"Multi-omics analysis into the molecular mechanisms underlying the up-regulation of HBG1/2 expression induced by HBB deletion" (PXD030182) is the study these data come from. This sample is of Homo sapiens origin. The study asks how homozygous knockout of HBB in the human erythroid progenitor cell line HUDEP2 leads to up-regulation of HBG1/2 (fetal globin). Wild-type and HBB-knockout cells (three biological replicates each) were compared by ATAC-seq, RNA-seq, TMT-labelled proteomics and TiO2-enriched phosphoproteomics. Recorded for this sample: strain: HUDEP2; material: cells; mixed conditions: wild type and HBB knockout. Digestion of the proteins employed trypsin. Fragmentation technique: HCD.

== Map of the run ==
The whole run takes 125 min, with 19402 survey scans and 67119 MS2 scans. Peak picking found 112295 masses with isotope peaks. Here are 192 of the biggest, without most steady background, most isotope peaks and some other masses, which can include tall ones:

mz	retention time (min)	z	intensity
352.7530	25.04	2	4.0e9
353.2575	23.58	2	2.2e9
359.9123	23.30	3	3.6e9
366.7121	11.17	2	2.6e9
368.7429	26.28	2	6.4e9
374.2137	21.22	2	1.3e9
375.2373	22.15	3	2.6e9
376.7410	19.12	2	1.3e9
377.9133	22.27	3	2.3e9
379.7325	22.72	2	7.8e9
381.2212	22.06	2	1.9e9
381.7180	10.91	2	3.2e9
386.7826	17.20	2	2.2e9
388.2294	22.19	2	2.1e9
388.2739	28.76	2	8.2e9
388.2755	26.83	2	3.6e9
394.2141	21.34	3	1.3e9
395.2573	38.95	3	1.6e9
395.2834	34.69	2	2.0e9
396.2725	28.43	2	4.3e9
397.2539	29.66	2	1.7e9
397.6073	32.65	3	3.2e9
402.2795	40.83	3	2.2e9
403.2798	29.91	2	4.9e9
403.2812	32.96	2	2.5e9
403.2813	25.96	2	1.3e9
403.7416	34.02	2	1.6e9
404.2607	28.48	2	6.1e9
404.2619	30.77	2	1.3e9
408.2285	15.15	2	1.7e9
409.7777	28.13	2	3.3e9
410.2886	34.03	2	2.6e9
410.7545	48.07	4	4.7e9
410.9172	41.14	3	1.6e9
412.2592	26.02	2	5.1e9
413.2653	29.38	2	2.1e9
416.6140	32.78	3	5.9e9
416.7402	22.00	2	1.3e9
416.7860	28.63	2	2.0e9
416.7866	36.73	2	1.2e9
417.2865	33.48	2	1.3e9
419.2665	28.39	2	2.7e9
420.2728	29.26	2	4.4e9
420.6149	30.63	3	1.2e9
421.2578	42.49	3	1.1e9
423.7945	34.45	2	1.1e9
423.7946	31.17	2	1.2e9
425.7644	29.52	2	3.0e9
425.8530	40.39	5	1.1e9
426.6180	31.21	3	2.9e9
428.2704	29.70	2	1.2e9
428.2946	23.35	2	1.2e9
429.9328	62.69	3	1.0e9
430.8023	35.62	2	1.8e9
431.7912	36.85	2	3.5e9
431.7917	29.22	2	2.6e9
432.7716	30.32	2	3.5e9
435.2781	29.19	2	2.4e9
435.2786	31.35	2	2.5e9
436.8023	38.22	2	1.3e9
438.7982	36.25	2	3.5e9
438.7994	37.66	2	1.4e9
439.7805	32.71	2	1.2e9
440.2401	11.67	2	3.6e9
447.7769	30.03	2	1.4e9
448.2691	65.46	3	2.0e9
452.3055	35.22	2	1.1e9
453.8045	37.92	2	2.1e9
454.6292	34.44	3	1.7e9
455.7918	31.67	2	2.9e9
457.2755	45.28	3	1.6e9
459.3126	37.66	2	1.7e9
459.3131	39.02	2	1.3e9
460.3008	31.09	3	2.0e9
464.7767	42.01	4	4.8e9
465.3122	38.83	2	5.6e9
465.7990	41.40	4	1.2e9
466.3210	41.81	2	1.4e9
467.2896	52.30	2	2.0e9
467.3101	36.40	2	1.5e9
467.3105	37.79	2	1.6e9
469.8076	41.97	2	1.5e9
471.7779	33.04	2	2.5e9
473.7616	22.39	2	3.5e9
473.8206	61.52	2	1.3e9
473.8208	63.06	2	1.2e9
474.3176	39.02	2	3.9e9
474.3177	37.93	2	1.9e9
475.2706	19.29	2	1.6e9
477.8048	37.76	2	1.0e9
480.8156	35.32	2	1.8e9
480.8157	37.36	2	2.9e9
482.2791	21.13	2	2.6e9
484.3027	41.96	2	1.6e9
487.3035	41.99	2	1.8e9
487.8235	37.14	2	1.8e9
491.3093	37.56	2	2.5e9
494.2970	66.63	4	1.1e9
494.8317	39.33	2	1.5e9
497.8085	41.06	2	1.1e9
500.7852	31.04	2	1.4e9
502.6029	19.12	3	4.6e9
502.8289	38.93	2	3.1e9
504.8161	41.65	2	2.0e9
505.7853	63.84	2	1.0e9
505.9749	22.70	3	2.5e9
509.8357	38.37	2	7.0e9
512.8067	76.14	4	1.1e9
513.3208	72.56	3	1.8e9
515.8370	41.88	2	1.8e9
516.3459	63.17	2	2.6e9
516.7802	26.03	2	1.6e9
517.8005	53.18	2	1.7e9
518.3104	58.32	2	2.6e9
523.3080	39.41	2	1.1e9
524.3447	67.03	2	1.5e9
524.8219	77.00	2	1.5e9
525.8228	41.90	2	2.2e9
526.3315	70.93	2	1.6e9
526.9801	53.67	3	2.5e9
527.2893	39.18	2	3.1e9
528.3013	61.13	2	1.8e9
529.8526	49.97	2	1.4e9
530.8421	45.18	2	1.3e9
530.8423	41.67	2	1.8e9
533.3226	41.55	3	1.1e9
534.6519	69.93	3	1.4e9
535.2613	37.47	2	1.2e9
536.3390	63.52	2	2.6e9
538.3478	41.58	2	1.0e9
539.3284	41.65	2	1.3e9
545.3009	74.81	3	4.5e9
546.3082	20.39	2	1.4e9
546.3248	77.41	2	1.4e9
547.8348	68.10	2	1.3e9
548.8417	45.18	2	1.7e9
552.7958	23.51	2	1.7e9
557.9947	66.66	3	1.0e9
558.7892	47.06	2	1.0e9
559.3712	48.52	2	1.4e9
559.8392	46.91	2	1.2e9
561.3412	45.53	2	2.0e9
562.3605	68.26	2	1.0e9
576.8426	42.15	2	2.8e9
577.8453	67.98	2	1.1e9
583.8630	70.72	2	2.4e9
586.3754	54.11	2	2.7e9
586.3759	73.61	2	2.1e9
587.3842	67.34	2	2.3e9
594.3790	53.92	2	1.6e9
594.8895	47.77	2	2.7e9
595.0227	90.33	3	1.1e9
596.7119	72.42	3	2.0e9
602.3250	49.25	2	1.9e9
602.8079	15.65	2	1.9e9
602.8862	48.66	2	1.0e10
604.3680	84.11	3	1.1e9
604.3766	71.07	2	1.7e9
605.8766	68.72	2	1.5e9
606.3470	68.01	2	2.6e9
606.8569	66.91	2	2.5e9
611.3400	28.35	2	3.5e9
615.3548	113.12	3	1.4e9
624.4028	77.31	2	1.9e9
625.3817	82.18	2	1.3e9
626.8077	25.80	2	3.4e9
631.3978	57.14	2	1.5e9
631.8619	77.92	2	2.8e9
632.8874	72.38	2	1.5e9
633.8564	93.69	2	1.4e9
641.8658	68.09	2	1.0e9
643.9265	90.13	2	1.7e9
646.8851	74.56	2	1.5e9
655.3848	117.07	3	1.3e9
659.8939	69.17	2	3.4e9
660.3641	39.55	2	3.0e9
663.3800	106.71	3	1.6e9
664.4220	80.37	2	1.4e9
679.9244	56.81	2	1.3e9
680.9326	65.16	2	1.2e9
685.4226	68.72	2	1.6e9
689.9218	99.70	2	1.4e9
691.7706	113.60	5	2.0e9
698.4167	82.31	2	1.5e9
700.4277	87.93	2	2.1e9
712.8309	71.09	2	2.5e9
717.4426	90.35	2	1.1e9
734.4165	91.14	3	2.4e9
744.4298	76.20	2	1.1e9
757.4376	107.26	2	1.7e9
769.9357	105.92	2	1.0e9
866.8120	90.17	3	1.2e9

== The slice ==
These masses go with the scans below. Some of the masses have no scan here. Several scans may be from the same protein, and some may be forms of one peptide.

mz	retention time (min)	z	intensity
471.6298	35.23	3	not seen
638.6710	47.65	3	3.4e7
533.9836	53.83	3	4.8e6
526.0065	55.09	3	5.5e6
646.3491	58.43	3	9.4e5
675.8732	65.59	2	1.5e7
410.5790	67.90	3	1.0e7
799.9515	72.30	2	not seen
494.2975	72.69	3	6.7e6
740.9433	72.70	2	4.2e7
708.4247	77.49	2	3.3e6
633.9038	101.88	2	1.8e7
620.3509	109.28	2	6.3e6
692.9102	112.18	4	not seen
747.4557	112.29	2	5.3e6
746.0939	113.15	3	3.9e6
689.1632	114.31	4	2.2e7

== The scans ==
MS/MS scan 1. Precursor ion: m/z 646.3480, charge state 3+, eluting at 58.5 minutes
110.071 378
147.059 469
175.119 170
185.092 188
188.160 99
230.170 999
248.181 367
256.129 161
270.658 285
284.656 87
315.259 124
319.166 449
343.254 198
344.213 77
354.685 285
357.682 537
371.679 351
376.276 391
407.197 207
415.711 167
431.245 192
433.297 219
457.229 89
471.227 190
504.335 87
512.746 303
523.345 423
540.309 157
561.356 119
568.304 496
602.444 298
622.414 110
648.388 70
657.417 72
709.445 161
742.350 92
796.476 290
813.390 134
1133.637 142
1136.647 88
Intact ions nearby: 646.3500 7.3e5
Peak annotations: 230.170: tag ion, 568.304: b3, 523.345: y2, 376.276: y1, 110.071: immonium H, 371.679: b4++, 512.746: b7-H2O++, 796.476: y5, 407.197: b5++, 431.245: b2, 471.227: b6++, 709.445: y4, 540.309: a3, 813.390: b5, 622.414: y3, 742.350: b4, 284.656: b3++, 344.213: b1
Best hit: [+229.1629]-NSHC[+71.0371]AQTVSSVFK[+229.1629]
Reliability: good
Source protein: HEAT repeat-containing protein 1 (HEATR1, Q9H583)

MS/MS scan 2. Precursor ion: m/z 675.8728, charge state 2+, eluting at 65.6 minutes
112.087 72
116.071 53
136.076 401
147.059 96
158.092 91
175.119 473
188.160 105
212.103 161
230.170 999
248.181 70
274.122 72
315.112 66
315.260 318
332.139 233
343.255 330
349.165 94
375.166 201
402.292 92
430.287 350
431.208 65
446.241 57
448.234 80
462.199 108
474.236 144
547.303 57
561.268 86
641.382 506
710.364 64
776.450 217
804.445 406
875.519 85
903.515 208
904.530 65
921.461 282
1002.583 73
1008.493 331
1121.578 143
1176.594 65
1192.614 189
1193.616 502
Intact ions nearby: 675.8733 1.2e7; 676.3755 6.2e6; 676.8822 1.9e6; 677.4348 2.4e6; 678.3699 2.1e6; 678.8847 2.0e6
Peak annotations: 230.170: tag ion, 641.382: b4, 175.119: y1, 804.445: b5, 136.076: immonium Y, 430.287: b2, 1008.493: y8, 343.255: b1, 315.260: a1, 921.461: y7, 332.139: y2-NH3, 776.450: a5, 903.515: b6, 375.166: PNY internal, 212.103: PN internal, 474.236: PNYV internal, 462.199: SPNY internal, 349.165: y2, 402.292: a2, 158.092: y1-NH3, 875.519: a6, 448.234: y3, 1002.583: b7, 112.087: immonium R-NH3, 274.122: VC[+71.0371] internal, 431.208: y3-NH3, 710.364: y5, 547.303: y4
Best hit: [+229.1629]-LSPNYVVC[+71.0371]R
Reliability: good
Source protein: Carbonic anhydrase-related protein (CA8, P35219)

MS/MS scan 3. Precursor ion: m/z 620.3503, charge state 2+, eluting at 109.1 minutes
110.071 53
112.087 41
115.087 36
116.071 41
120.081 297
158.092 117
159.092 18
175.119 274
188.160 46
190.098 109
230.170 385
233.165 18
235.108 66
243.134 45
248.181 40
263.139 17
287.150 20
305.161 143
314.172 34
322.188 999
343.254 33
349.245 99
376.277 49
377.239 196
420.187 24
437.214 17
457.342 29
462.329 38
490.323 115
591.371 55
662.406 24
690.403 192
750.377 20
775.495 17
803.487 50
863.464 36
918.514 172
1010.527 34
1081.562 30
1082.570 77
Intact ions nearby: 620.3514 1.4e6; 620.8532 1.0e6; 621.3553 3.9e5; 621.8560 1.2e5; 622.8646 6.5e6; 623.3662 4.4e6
Peak annotations: 322.188: y2, 230.170: tag ion, 120.081: immonium F, 175.119: y1, 377.239: b1, 690.403: b4, 918.514: b6, 305.161: y2-NH3, 158.092: y1-NH3, 490.323: b2, 349.245: a1, 591.371: a3, 803.487: b5, 243.134: LE internal, 112.087: immonium R-NH3, 462.329: a2, 863.464: y7, 314.172: LEA internal, 420.187: y3-NH3, 662.406: a4, 750.377: y6, 437.214: y3, 775.495: a5
Best hit: (tmt)-FLEALDFR
Reliability: firm
Source protein: HEAT repeat-containing protein 1 (HEATR1, Q9H583)

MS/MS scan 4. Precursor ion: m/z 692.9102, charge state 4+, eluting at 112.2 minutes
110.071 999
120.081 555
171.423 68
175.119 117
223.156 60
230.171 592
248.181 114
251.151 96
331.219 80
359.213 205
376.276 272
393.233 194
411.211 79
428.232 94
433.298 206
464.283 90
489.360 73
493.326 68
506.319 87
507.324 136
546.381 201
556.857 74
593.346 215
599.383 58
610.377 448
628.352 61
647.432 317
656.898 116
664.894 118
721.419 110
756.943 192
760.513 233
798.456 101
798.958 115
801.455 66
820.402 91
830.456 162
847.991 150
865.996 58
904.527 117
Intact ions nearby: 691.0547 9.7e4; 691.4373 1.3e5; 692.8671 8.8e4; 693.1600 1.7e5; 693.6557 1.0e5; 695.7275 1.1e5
Peak annotations: 110.071: immonium H, 230.171: tag ion, 647.432: y4, 376.276: y1, 760.513: y5, 433.298: y2, 359.213: b1, 546.381: y3, 756.943: b10++, 830.456: b11++, 656.898: b8++, 721.419: b9++, 798.456: b18+++, 251.151: LH internal, 331.219: a1, 628.352: b4, 223.156: LH-CO internal, 599.383: b7++
Best hit: (tmt)-EPTAVLK(tmt)DEAM(ox)VLHLTLGK(tmt)
Reliability: firm
Source protein: HEAT repeat-containing protein 1 (HEATR1, Q9H583)

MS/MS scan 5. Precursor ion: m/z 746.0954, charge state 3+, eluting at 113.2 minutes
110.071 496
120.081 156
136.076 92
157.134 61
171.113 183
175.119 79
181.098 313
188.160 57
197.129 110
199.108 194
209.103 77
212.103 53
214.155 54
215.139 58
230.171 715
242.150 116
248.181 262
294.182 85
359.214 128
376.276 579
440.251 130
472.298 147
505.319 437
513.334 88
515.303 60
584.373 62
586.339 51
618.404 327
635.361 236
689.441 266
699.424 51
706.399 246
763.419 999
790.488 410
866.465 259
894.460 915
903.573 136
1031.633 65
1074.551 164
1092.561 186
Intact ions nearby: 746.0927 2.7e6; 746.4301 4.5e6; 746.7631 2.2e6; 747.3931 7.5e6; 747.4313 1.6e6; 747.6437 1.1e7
Peak annotations: 763.419: b5, 894.460: b6, 230.171: tag ion, 376.276: y1, 505.319: y2, 790.488: y5, 618.404: y3, 181.098: PT-H2O internal, 689.441: y4, 866.465: a6, 706.399: b4, 635.361: b3, 199.108: PT internal, 1092.561: b8, 171.113: PT-CO internal, 1074.551: b8-H2O, 472.298: b2, 903.573: y6, 440.251: PTIQ internal, 359.214: b1, 242.150: IQ internal, 197.129: TI-H2O internal, 136.076: immonium Y, 1031.633: y7, 215.139: TI internal, 214.155: IQ-CO internal
Best hit: (tmt)-ELYAGMPTIQITALEK(tmt)
Reliability: firm
Source protein: HEAT repeat-containing protein 1 (HEATR1, Q9H583)

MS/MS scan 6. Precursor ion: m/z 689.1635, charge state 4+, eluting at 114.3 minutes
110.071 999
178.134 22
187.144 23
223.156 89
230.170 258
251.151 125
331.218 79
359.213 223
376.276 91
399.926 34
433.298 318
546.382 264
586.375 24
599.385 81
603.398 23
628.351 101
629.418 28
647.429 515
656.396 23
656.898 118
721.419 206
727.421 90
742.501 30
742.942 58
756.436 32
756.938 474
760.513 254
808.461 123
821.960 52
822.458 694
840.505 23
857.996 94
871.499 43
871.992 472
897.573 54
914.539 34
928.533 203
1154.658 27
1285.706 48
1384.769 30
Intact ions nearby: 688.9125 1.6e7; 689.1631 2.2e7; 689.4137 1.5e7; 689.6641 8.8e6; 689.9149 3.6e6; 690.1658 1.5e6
Peak annotations: 110.071: immonium H, 822.458: b11++, 647.429: y4, 756.938: b10++, 871.992: b12++, 433.298: y2, 546.382: y3, 230.170: tag ion, 760.513: y5, 359.213: b1, 721.419: b9++, 928.533: b13++, 251.151: LH internal, 656.898: b8++, 628.351: b4, 376.276: y1, 727.421: b5, 223.156: LH-CO internal, 599.385: b7++, 331.218: a1, 897.573: y6, 742.501: y5-H2O, 629.418: y4-H2O, 586.375: LK(tmt)D internal, 840.505: b6
Best hit: (tmt)-EPTAVLK(tmt)DEAMVLHLTLGK(tmt) isolated at M+1
Reliability: firm
Source protein: HEAT repeat-containing protein 1 (HEATR1, Q9H583)

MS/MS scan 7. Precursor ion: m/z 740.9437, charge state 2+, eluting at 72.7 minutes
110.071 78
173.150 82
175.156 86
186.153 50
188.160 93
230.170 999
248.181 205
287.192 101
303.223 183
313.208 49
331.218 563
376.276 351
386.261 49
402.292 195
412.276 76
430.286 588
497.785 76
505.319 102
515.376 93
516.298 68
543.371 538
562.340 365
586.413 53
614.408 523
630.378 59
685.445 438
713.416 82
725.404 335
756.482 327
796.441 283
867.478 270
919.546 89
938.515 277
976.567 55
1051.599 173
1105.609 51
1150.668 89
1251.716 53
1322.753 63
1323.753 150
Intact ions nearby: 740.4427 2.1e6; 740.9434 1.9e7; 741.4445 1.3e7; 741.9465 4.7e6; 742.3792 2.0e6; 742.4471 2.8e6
Peak annotations: 230.170: tag ion, 430.286: b2, 331.218: b1, 543.371: b3, 614.408: b4, 685.445: b5, 562.340: y3, 376.276: y1, 725.404: y4, 756.482: b6, 796.441: y5, 938.515: y7, 867.478: y6, 402.292: a2, 303.223: a1, 1051.599: y8, 505.319: y2, 515.376: a3, 1150.668: y9, 919.546: b7, 412.276: b2-H2O, 976.567: b8, 586.413: a4, 1105.609: b9
Best hit: (tmt)-TVLAAAYGEK(tmt)
Reliability: firm
Source protein: HEAT repeat-containing protein 1 (HEATR1, Q9H583)

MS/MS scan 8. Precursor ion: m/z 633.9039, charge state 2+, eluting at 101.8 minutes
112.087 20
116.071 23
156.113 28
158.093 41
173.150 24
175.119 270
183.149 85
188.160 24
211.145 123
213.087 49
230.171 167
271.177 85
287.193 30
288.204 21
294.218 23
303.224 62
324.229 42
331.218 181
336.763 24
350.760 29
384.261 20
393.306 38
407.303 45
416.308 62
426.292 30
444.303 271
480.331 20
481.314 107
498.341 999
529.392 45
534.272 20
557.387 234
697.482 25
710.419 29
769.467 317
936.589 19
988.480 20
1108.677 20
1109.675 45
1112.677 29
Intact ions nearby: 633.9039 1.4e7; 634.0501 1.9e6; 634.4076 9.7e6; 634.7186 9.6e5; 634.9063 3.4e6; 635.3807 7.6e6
Peak annotations: 498.341: y4, 769.467: b5, 444.303: b2, 175.119: y1, 557.387: b3, 331.218: b1, 230.171: tag ion, 211.145: LP internal, 481.314: y4-NH3, 183.149: LP-CO internal, 271.177: y2-NH3, 416.308: a2, 303.224: a1, 213.087: PD internal, 529.392: a3, 324.229: LLP internal, 158.093: y1-NH3, 426.292: b2-H2O, 710.419: y6, 288.204: y2, 112.087: immonium R-NH3, 480.331: y4-H2O, 384.261: y3-NH3, 936.589: y8
Best hit: (tmt)-TLLPDPLLR
Reliability: firm
Source protein: Carbonic anhydrase-related protein (CA8, P35219)

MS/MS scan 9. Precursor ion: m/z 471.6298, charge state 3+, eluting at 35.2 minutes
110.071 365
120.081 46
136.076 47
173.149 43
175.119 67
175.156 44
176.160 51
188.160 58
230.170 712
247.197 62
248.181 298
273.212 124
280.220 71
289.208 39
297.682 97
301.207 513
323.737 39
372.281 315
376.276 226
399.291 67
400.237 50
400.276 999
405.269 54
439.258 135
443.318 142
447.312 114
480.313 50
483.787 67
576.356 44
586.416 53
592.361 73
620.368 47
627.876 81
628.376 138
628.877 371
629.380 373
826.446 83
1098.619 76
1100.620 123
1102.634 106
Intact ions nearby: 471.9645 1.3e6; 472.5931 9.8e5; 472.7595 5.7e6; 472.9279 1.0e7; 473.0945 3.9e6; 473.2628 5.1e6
Peak annotations: -
Best hit: unknown

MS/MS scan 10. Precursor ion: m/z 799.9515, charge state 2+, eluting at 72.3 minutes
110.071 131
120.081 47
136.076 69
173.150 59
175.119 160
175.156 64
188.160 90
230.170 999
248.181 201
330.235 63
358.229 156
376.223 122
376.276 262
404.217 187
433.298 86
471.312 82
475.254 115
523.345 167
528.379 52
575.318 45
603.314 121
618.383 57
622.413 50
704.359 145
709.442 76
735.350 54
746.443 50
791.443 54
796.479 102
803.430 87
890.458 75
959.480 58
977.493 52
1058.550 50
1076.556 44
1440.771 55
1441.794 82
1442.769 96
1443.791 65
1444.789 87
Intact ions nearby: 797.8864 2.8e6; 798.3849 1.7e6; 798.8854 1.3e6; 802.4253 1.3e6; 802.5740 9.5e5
Against scan 1, this peptide measures about 338.13 Da lighter. Recurring here: that scan's y1, y2, y3, y4 and y5. Moved by the same mass: that scan's b4 to 404.217 (b1 here), b5 to 475.254 (b2 here).
Peak annotations: 230.170: tag ion, 376.276: y1, 404.217: b1, 523.345: y2, 704.359: b4, 376.223: a1, 603.314: b3, 475.254: b2, 796.479: y5, 803.430: b5, 709.442: y4, 890.458: b6, 959.480: b7-H2O, 791.443: p-NH3++, 977.493: b7, 622.413: y3, 1058.550: b8-H2O, 120.081: immonium F, 575.318: a3, 1076.556: b8
Best hit: [+229.1629]-C[+71.0371]AQTVSSVFK[+229.1629]
Reliability: good
Source protein: HEAT repeat-containing protein 1 (HEATR1, Q9H583)

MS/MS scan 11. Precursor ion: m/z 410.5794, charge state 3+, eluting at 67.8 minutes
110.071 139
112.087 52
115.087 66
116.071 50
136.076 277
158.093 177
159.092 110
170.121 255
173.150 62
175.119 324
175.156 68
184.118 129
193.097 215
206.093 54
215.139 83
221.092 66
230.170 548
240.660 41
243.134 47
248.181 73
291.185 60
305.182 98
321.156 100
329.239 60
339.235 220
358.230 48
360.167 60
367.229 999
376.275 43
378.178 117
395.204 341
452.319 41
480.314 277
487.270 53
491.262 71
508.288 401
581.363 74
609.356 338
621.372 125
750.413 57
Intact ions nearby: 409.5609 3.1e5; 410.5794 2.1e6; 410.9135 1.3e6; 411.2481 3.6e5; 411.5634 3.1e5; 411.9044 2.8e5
Peak annotations: 367.229: b1, 230.170: tag ion, 508.288: y4, 395.204: y3, 609.356: b3, 175.119: y1, 136.076: immonium Y, 480.314: b2, 339.235: a1, 193.097: GY-CO internal, 158.093: y1-NH3, 110.071: immonium H, 184.118: b1++, 621.372: y5, 378.178: y3-NH3, 321.156: y2-NH3, 305.182: b3++, 215.139: LE-CO internal, 581.363: a3, 491.262: y4-NH3, 221.092: GY internal, 750.413: y6, 112.087: immonium R-NH3, 243.134: LE internal, 452.319: a2, 240.660: b2++
Best hit: (tmt)-HLEILGYR
Reliability: firm
Source protein: FAST kinase domain-containing protein 1, mitochondrial (FASTKD1, Q53R41)

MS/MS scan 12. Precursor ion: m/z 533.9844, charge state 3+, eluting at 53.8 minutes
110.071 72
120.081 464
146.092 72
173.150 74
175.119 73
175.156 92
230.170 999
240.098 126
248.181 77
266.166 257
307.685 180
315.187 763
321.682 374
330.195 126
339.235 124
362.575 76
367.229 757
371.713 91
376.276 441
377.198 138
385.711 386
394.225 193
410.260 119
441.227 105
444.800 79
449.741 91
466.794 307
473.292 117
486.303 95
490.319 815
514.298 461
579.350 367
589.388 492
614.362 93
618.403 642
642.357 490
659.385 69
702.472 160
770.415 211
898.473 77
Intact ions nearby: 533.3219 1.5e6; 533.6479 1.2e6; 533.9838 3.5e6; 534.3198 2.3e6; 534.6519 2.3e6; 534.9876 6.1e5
Peak annotations: 230.170: tag ion, 490.319: y2, 367.229: b1, 589.388: y3, 642.357: b3, 120.081: immonium F, 514.298: b2, 376.276: y1, 385.711: b4++, 321.682: b3++, 770.415: b4, 702.472: y4, 377.198: b4-NH3++, 339.235: a1, 473.292: y2-NH3, 441.227: b5-NH3++, 486.303: a2, 614.362: a3, 449.741: b5++, 898.473: b5, 110.071: immonium H
Best hit: (tmt)-HFQQQLVNK(tmt)
Reliability: firm
Source protein: FAST kinase domain-containing protein 1, mitochondrial (FASTKD1, Q53R41)

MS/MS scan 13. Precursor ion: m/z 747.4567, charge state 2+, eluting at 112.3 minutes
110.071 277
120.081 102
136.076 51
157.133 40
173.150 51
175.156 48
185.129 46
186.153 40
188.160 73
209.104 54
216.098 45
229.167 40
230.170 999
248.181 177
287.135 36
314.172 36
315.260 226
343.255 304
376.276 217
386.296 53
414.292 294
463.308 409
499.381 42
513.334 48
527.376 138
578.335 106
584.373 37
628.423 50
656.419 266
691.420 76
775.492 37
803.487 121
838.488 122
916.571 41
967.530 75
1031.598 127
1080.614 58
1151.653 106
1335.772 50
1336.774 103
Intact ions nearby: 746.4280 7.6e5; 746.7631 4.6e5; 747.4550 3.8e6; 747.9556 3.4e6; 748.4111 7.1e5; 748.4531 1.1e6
Peak annotations: 230.170: tag ion, 463.308: y2, 343.255: b1, 414.292: b2, 656.419: b4, 315.260: a1, 376.276: y1, 527.376: b3, 1031.598: b7, 838.488: y5, 803.487: b5, 1151.653: y8, 578.335: y3, 120.081: immonium F, 691.420: y4, 967.530: y6, 1080.614: y7, 386.296: a2, 628.423: a4, 185.129: AL internal, 499.381: a3, 916.571: b6, 157.133: AL-CO internal, 775.492: a5, 314.172: ALE internal
Best hit: (tmt)-IALEFLDSK(tmt)
Reliability: firm
Source protein: FAST kinase domain-containing protein 1, mitochondrial (FASTKD1, Q53R41)

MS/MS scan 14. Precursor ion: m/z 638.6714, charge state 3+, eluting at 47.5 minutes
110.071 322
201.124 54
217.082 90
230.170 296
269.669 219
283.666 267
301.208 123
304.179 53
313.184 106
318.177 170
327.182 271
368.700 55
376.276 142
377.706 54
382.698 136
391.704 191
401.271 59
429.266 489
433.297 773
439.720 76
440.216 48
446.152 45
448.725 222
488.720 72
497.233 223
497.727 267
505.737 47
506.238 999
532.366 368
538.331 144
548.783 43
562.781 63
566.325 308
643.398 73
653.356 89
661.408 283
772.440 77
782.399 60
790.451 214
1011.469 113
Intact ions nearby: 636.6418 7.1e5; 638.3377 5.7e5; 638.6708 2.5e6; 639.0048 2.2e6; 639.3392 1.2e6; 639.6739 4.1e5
Peak annotations: 506.238: b7++, 433.297: y2, 429.266: b2, 532.366: y3, 110.071: immonium H, 566.325: b3, 230.170: tag ion, 661.408: y4, 327.182: b4++, 283.666: b3++, 497.727: b7-NH3++, 497.233: b7-H2O++, 448.725: b6++, 790.451: y5, 391.704: b5++, 318.177: b4-H2O++, 538.331: a3, 376.276: y1, 382.698: b5-H2O++, 301.208: b1, 1011.469: b7, 217.082: SE internal, 653.356: b4, 772.440: y5-H2O, 439.720: b6-H2O++, 643.398: y4-H2O, 562.781: b8++, 782.399: b5, 401.271: a2, 440.216: b6-NH3++, 446.152: SEND internal
Best hit: (tmt)-AQHSENDLEEVGK(tmt)
Reliability: firm
Source protein: HEAT repeat-containing protein 1 (HEATR1, Q9H583)

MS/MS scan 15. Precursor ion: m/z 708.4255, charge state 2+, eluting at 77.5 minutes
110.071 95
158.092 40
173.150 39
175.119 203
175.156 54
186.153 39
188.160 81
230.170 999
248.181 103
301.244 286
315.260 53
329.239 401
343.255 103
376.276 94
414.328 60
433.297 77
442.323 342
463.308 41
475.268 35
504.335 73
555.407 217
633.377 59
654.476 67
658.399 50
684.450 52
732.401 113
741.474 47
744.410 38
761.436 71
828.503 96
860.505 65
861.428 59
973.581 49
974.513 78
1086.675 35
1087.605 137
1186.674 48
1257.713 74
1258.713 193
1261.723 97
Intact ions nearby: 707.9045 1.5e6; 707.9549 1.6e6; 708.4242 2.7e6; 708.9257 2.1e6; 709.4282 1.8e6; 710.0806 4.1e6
Peak annotations: 230.170: tag ion, 329.239: b1, 442.323: b2, 301.244: a1, 555.407: b3, 175.119: y1, 1087.605: y10, 732.401: y7, 828.503: b6, 414.328: a2, 684.450: b4, 741.474: b5, 158.092: y1-NH3
Best hit: (tmt)-VLIEGSINSVR
Reliability: firm
Source protein: Actin-related protein 2/3 complex subunit 4 (ARPC4, P59998)

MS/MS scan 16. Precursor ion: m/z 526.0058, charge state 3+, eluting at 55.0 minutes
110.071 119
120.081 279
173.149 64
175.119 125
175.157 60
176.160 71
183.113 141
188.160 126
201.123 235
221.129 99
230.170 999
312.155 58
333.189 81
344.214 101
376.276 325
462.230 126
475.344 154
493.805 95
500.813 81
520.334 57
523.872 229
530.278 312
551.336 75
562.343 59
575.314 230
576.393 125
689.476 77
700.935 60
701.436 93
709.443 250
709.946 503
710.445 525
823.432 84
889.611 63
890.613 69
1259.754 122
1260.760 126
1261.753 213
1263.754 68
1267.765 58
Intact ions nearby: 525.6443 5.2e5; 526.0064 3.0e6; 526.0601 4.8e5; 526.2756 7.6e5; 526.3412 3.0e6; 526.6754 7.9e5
Peak annotations: 230.170: tag ion, 376.276: y1, 530.278: b3, 523.872: y5++, 475.344: y2, 576.393: y3, 344.214: b1, 500.813: b5++, 689.476: y4, 551.336: b6++, 520.334: p-NH3+++
Best hit: (tmt)-NADK(tmt)LTVK(tmt)
Reliability: firm
Source protein: HEAT repeat-containing protein 1 (HEATR1, Q9H583)

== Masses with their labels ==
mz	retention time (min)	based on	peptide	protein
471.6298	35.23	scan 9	not assigned	-
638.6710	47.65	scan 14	(tmt)-AQHSENDLEEVGK(tmt)	HEATR1
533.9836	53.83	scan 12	(tmt)-HFQQQLVNK(tmt)	FASTKD1
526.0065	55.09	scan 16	(tmt)-NADK(tmt)LTVK(tmt)	HEATR1
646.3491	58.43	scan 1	[+229.1629]-NSHC[+71.0371]AQTVSSVFK[+229.1629]	HEATR1
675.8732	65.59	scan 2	[+229.1629]-LSPNYVVC[+71.0371]R	CA8
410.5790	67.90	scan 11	(tmt)-HLEILGYR	FASTKD1
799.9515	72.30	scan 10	[+229.1629]-C[+71.0371]AQTVSSVFK[+229.1629]	HEATR1
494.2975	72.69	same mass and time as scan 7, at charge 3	(tmt)-TVLAAAYGEK(tmt)	HEATR1
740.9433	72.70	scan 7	(tmt)-TVLAAAYGEK(tmt)	HEATR1
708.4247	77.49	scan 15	(tmt)-VLIEGSINSVR	ARPC4
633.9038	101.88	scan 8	(tmt)-TLLPDPLLR	CA8
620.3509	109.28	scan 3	(tmt)-FLEALDFR	HEATR1
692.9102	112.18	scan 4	(tmt)-EPTAVLK(tmt)DEAM(ox)VLHLTLGK(tmt)	HEATR1
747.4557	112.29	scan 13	(tmt)-IALEFLDSK(tmt)	FASTKD1
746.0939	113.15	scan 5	(tmt)-ELYAGMPTIQITALEK(tmt)	HEATR1
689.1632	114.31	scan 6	(tmt)-EPTAVLK(tmt)DEAMVLHLTLGK(tmt) isolated at M+1	HEATR1

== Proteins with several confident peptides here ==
- Scans 1, 3, 4, 5, 6, 7, 10, 14 and 16: 8 peptides of HEAT repeat-containing protein 1 (HEATR1, Q9H583). These scans cover residues 1048-1066, 1094-1109, 1140-1152, 1427-1436, 1568-1575 and 1871-1891 of its 2144 residues.
- Scans 2 and 8: 2 peptides of Carbonic anhydrase-related protein (CA8, P35219). These scans cover residues 70-78 and 205-213 of its 290 residues.
- Scans 11, 12 and 13: 3 peptides of FAST kinase domain-containing protein 1, mitochondrial (FASTKD1, Q53R41). These scans cover residues 207-215, 777-785 and 804-811 of its 847 residues.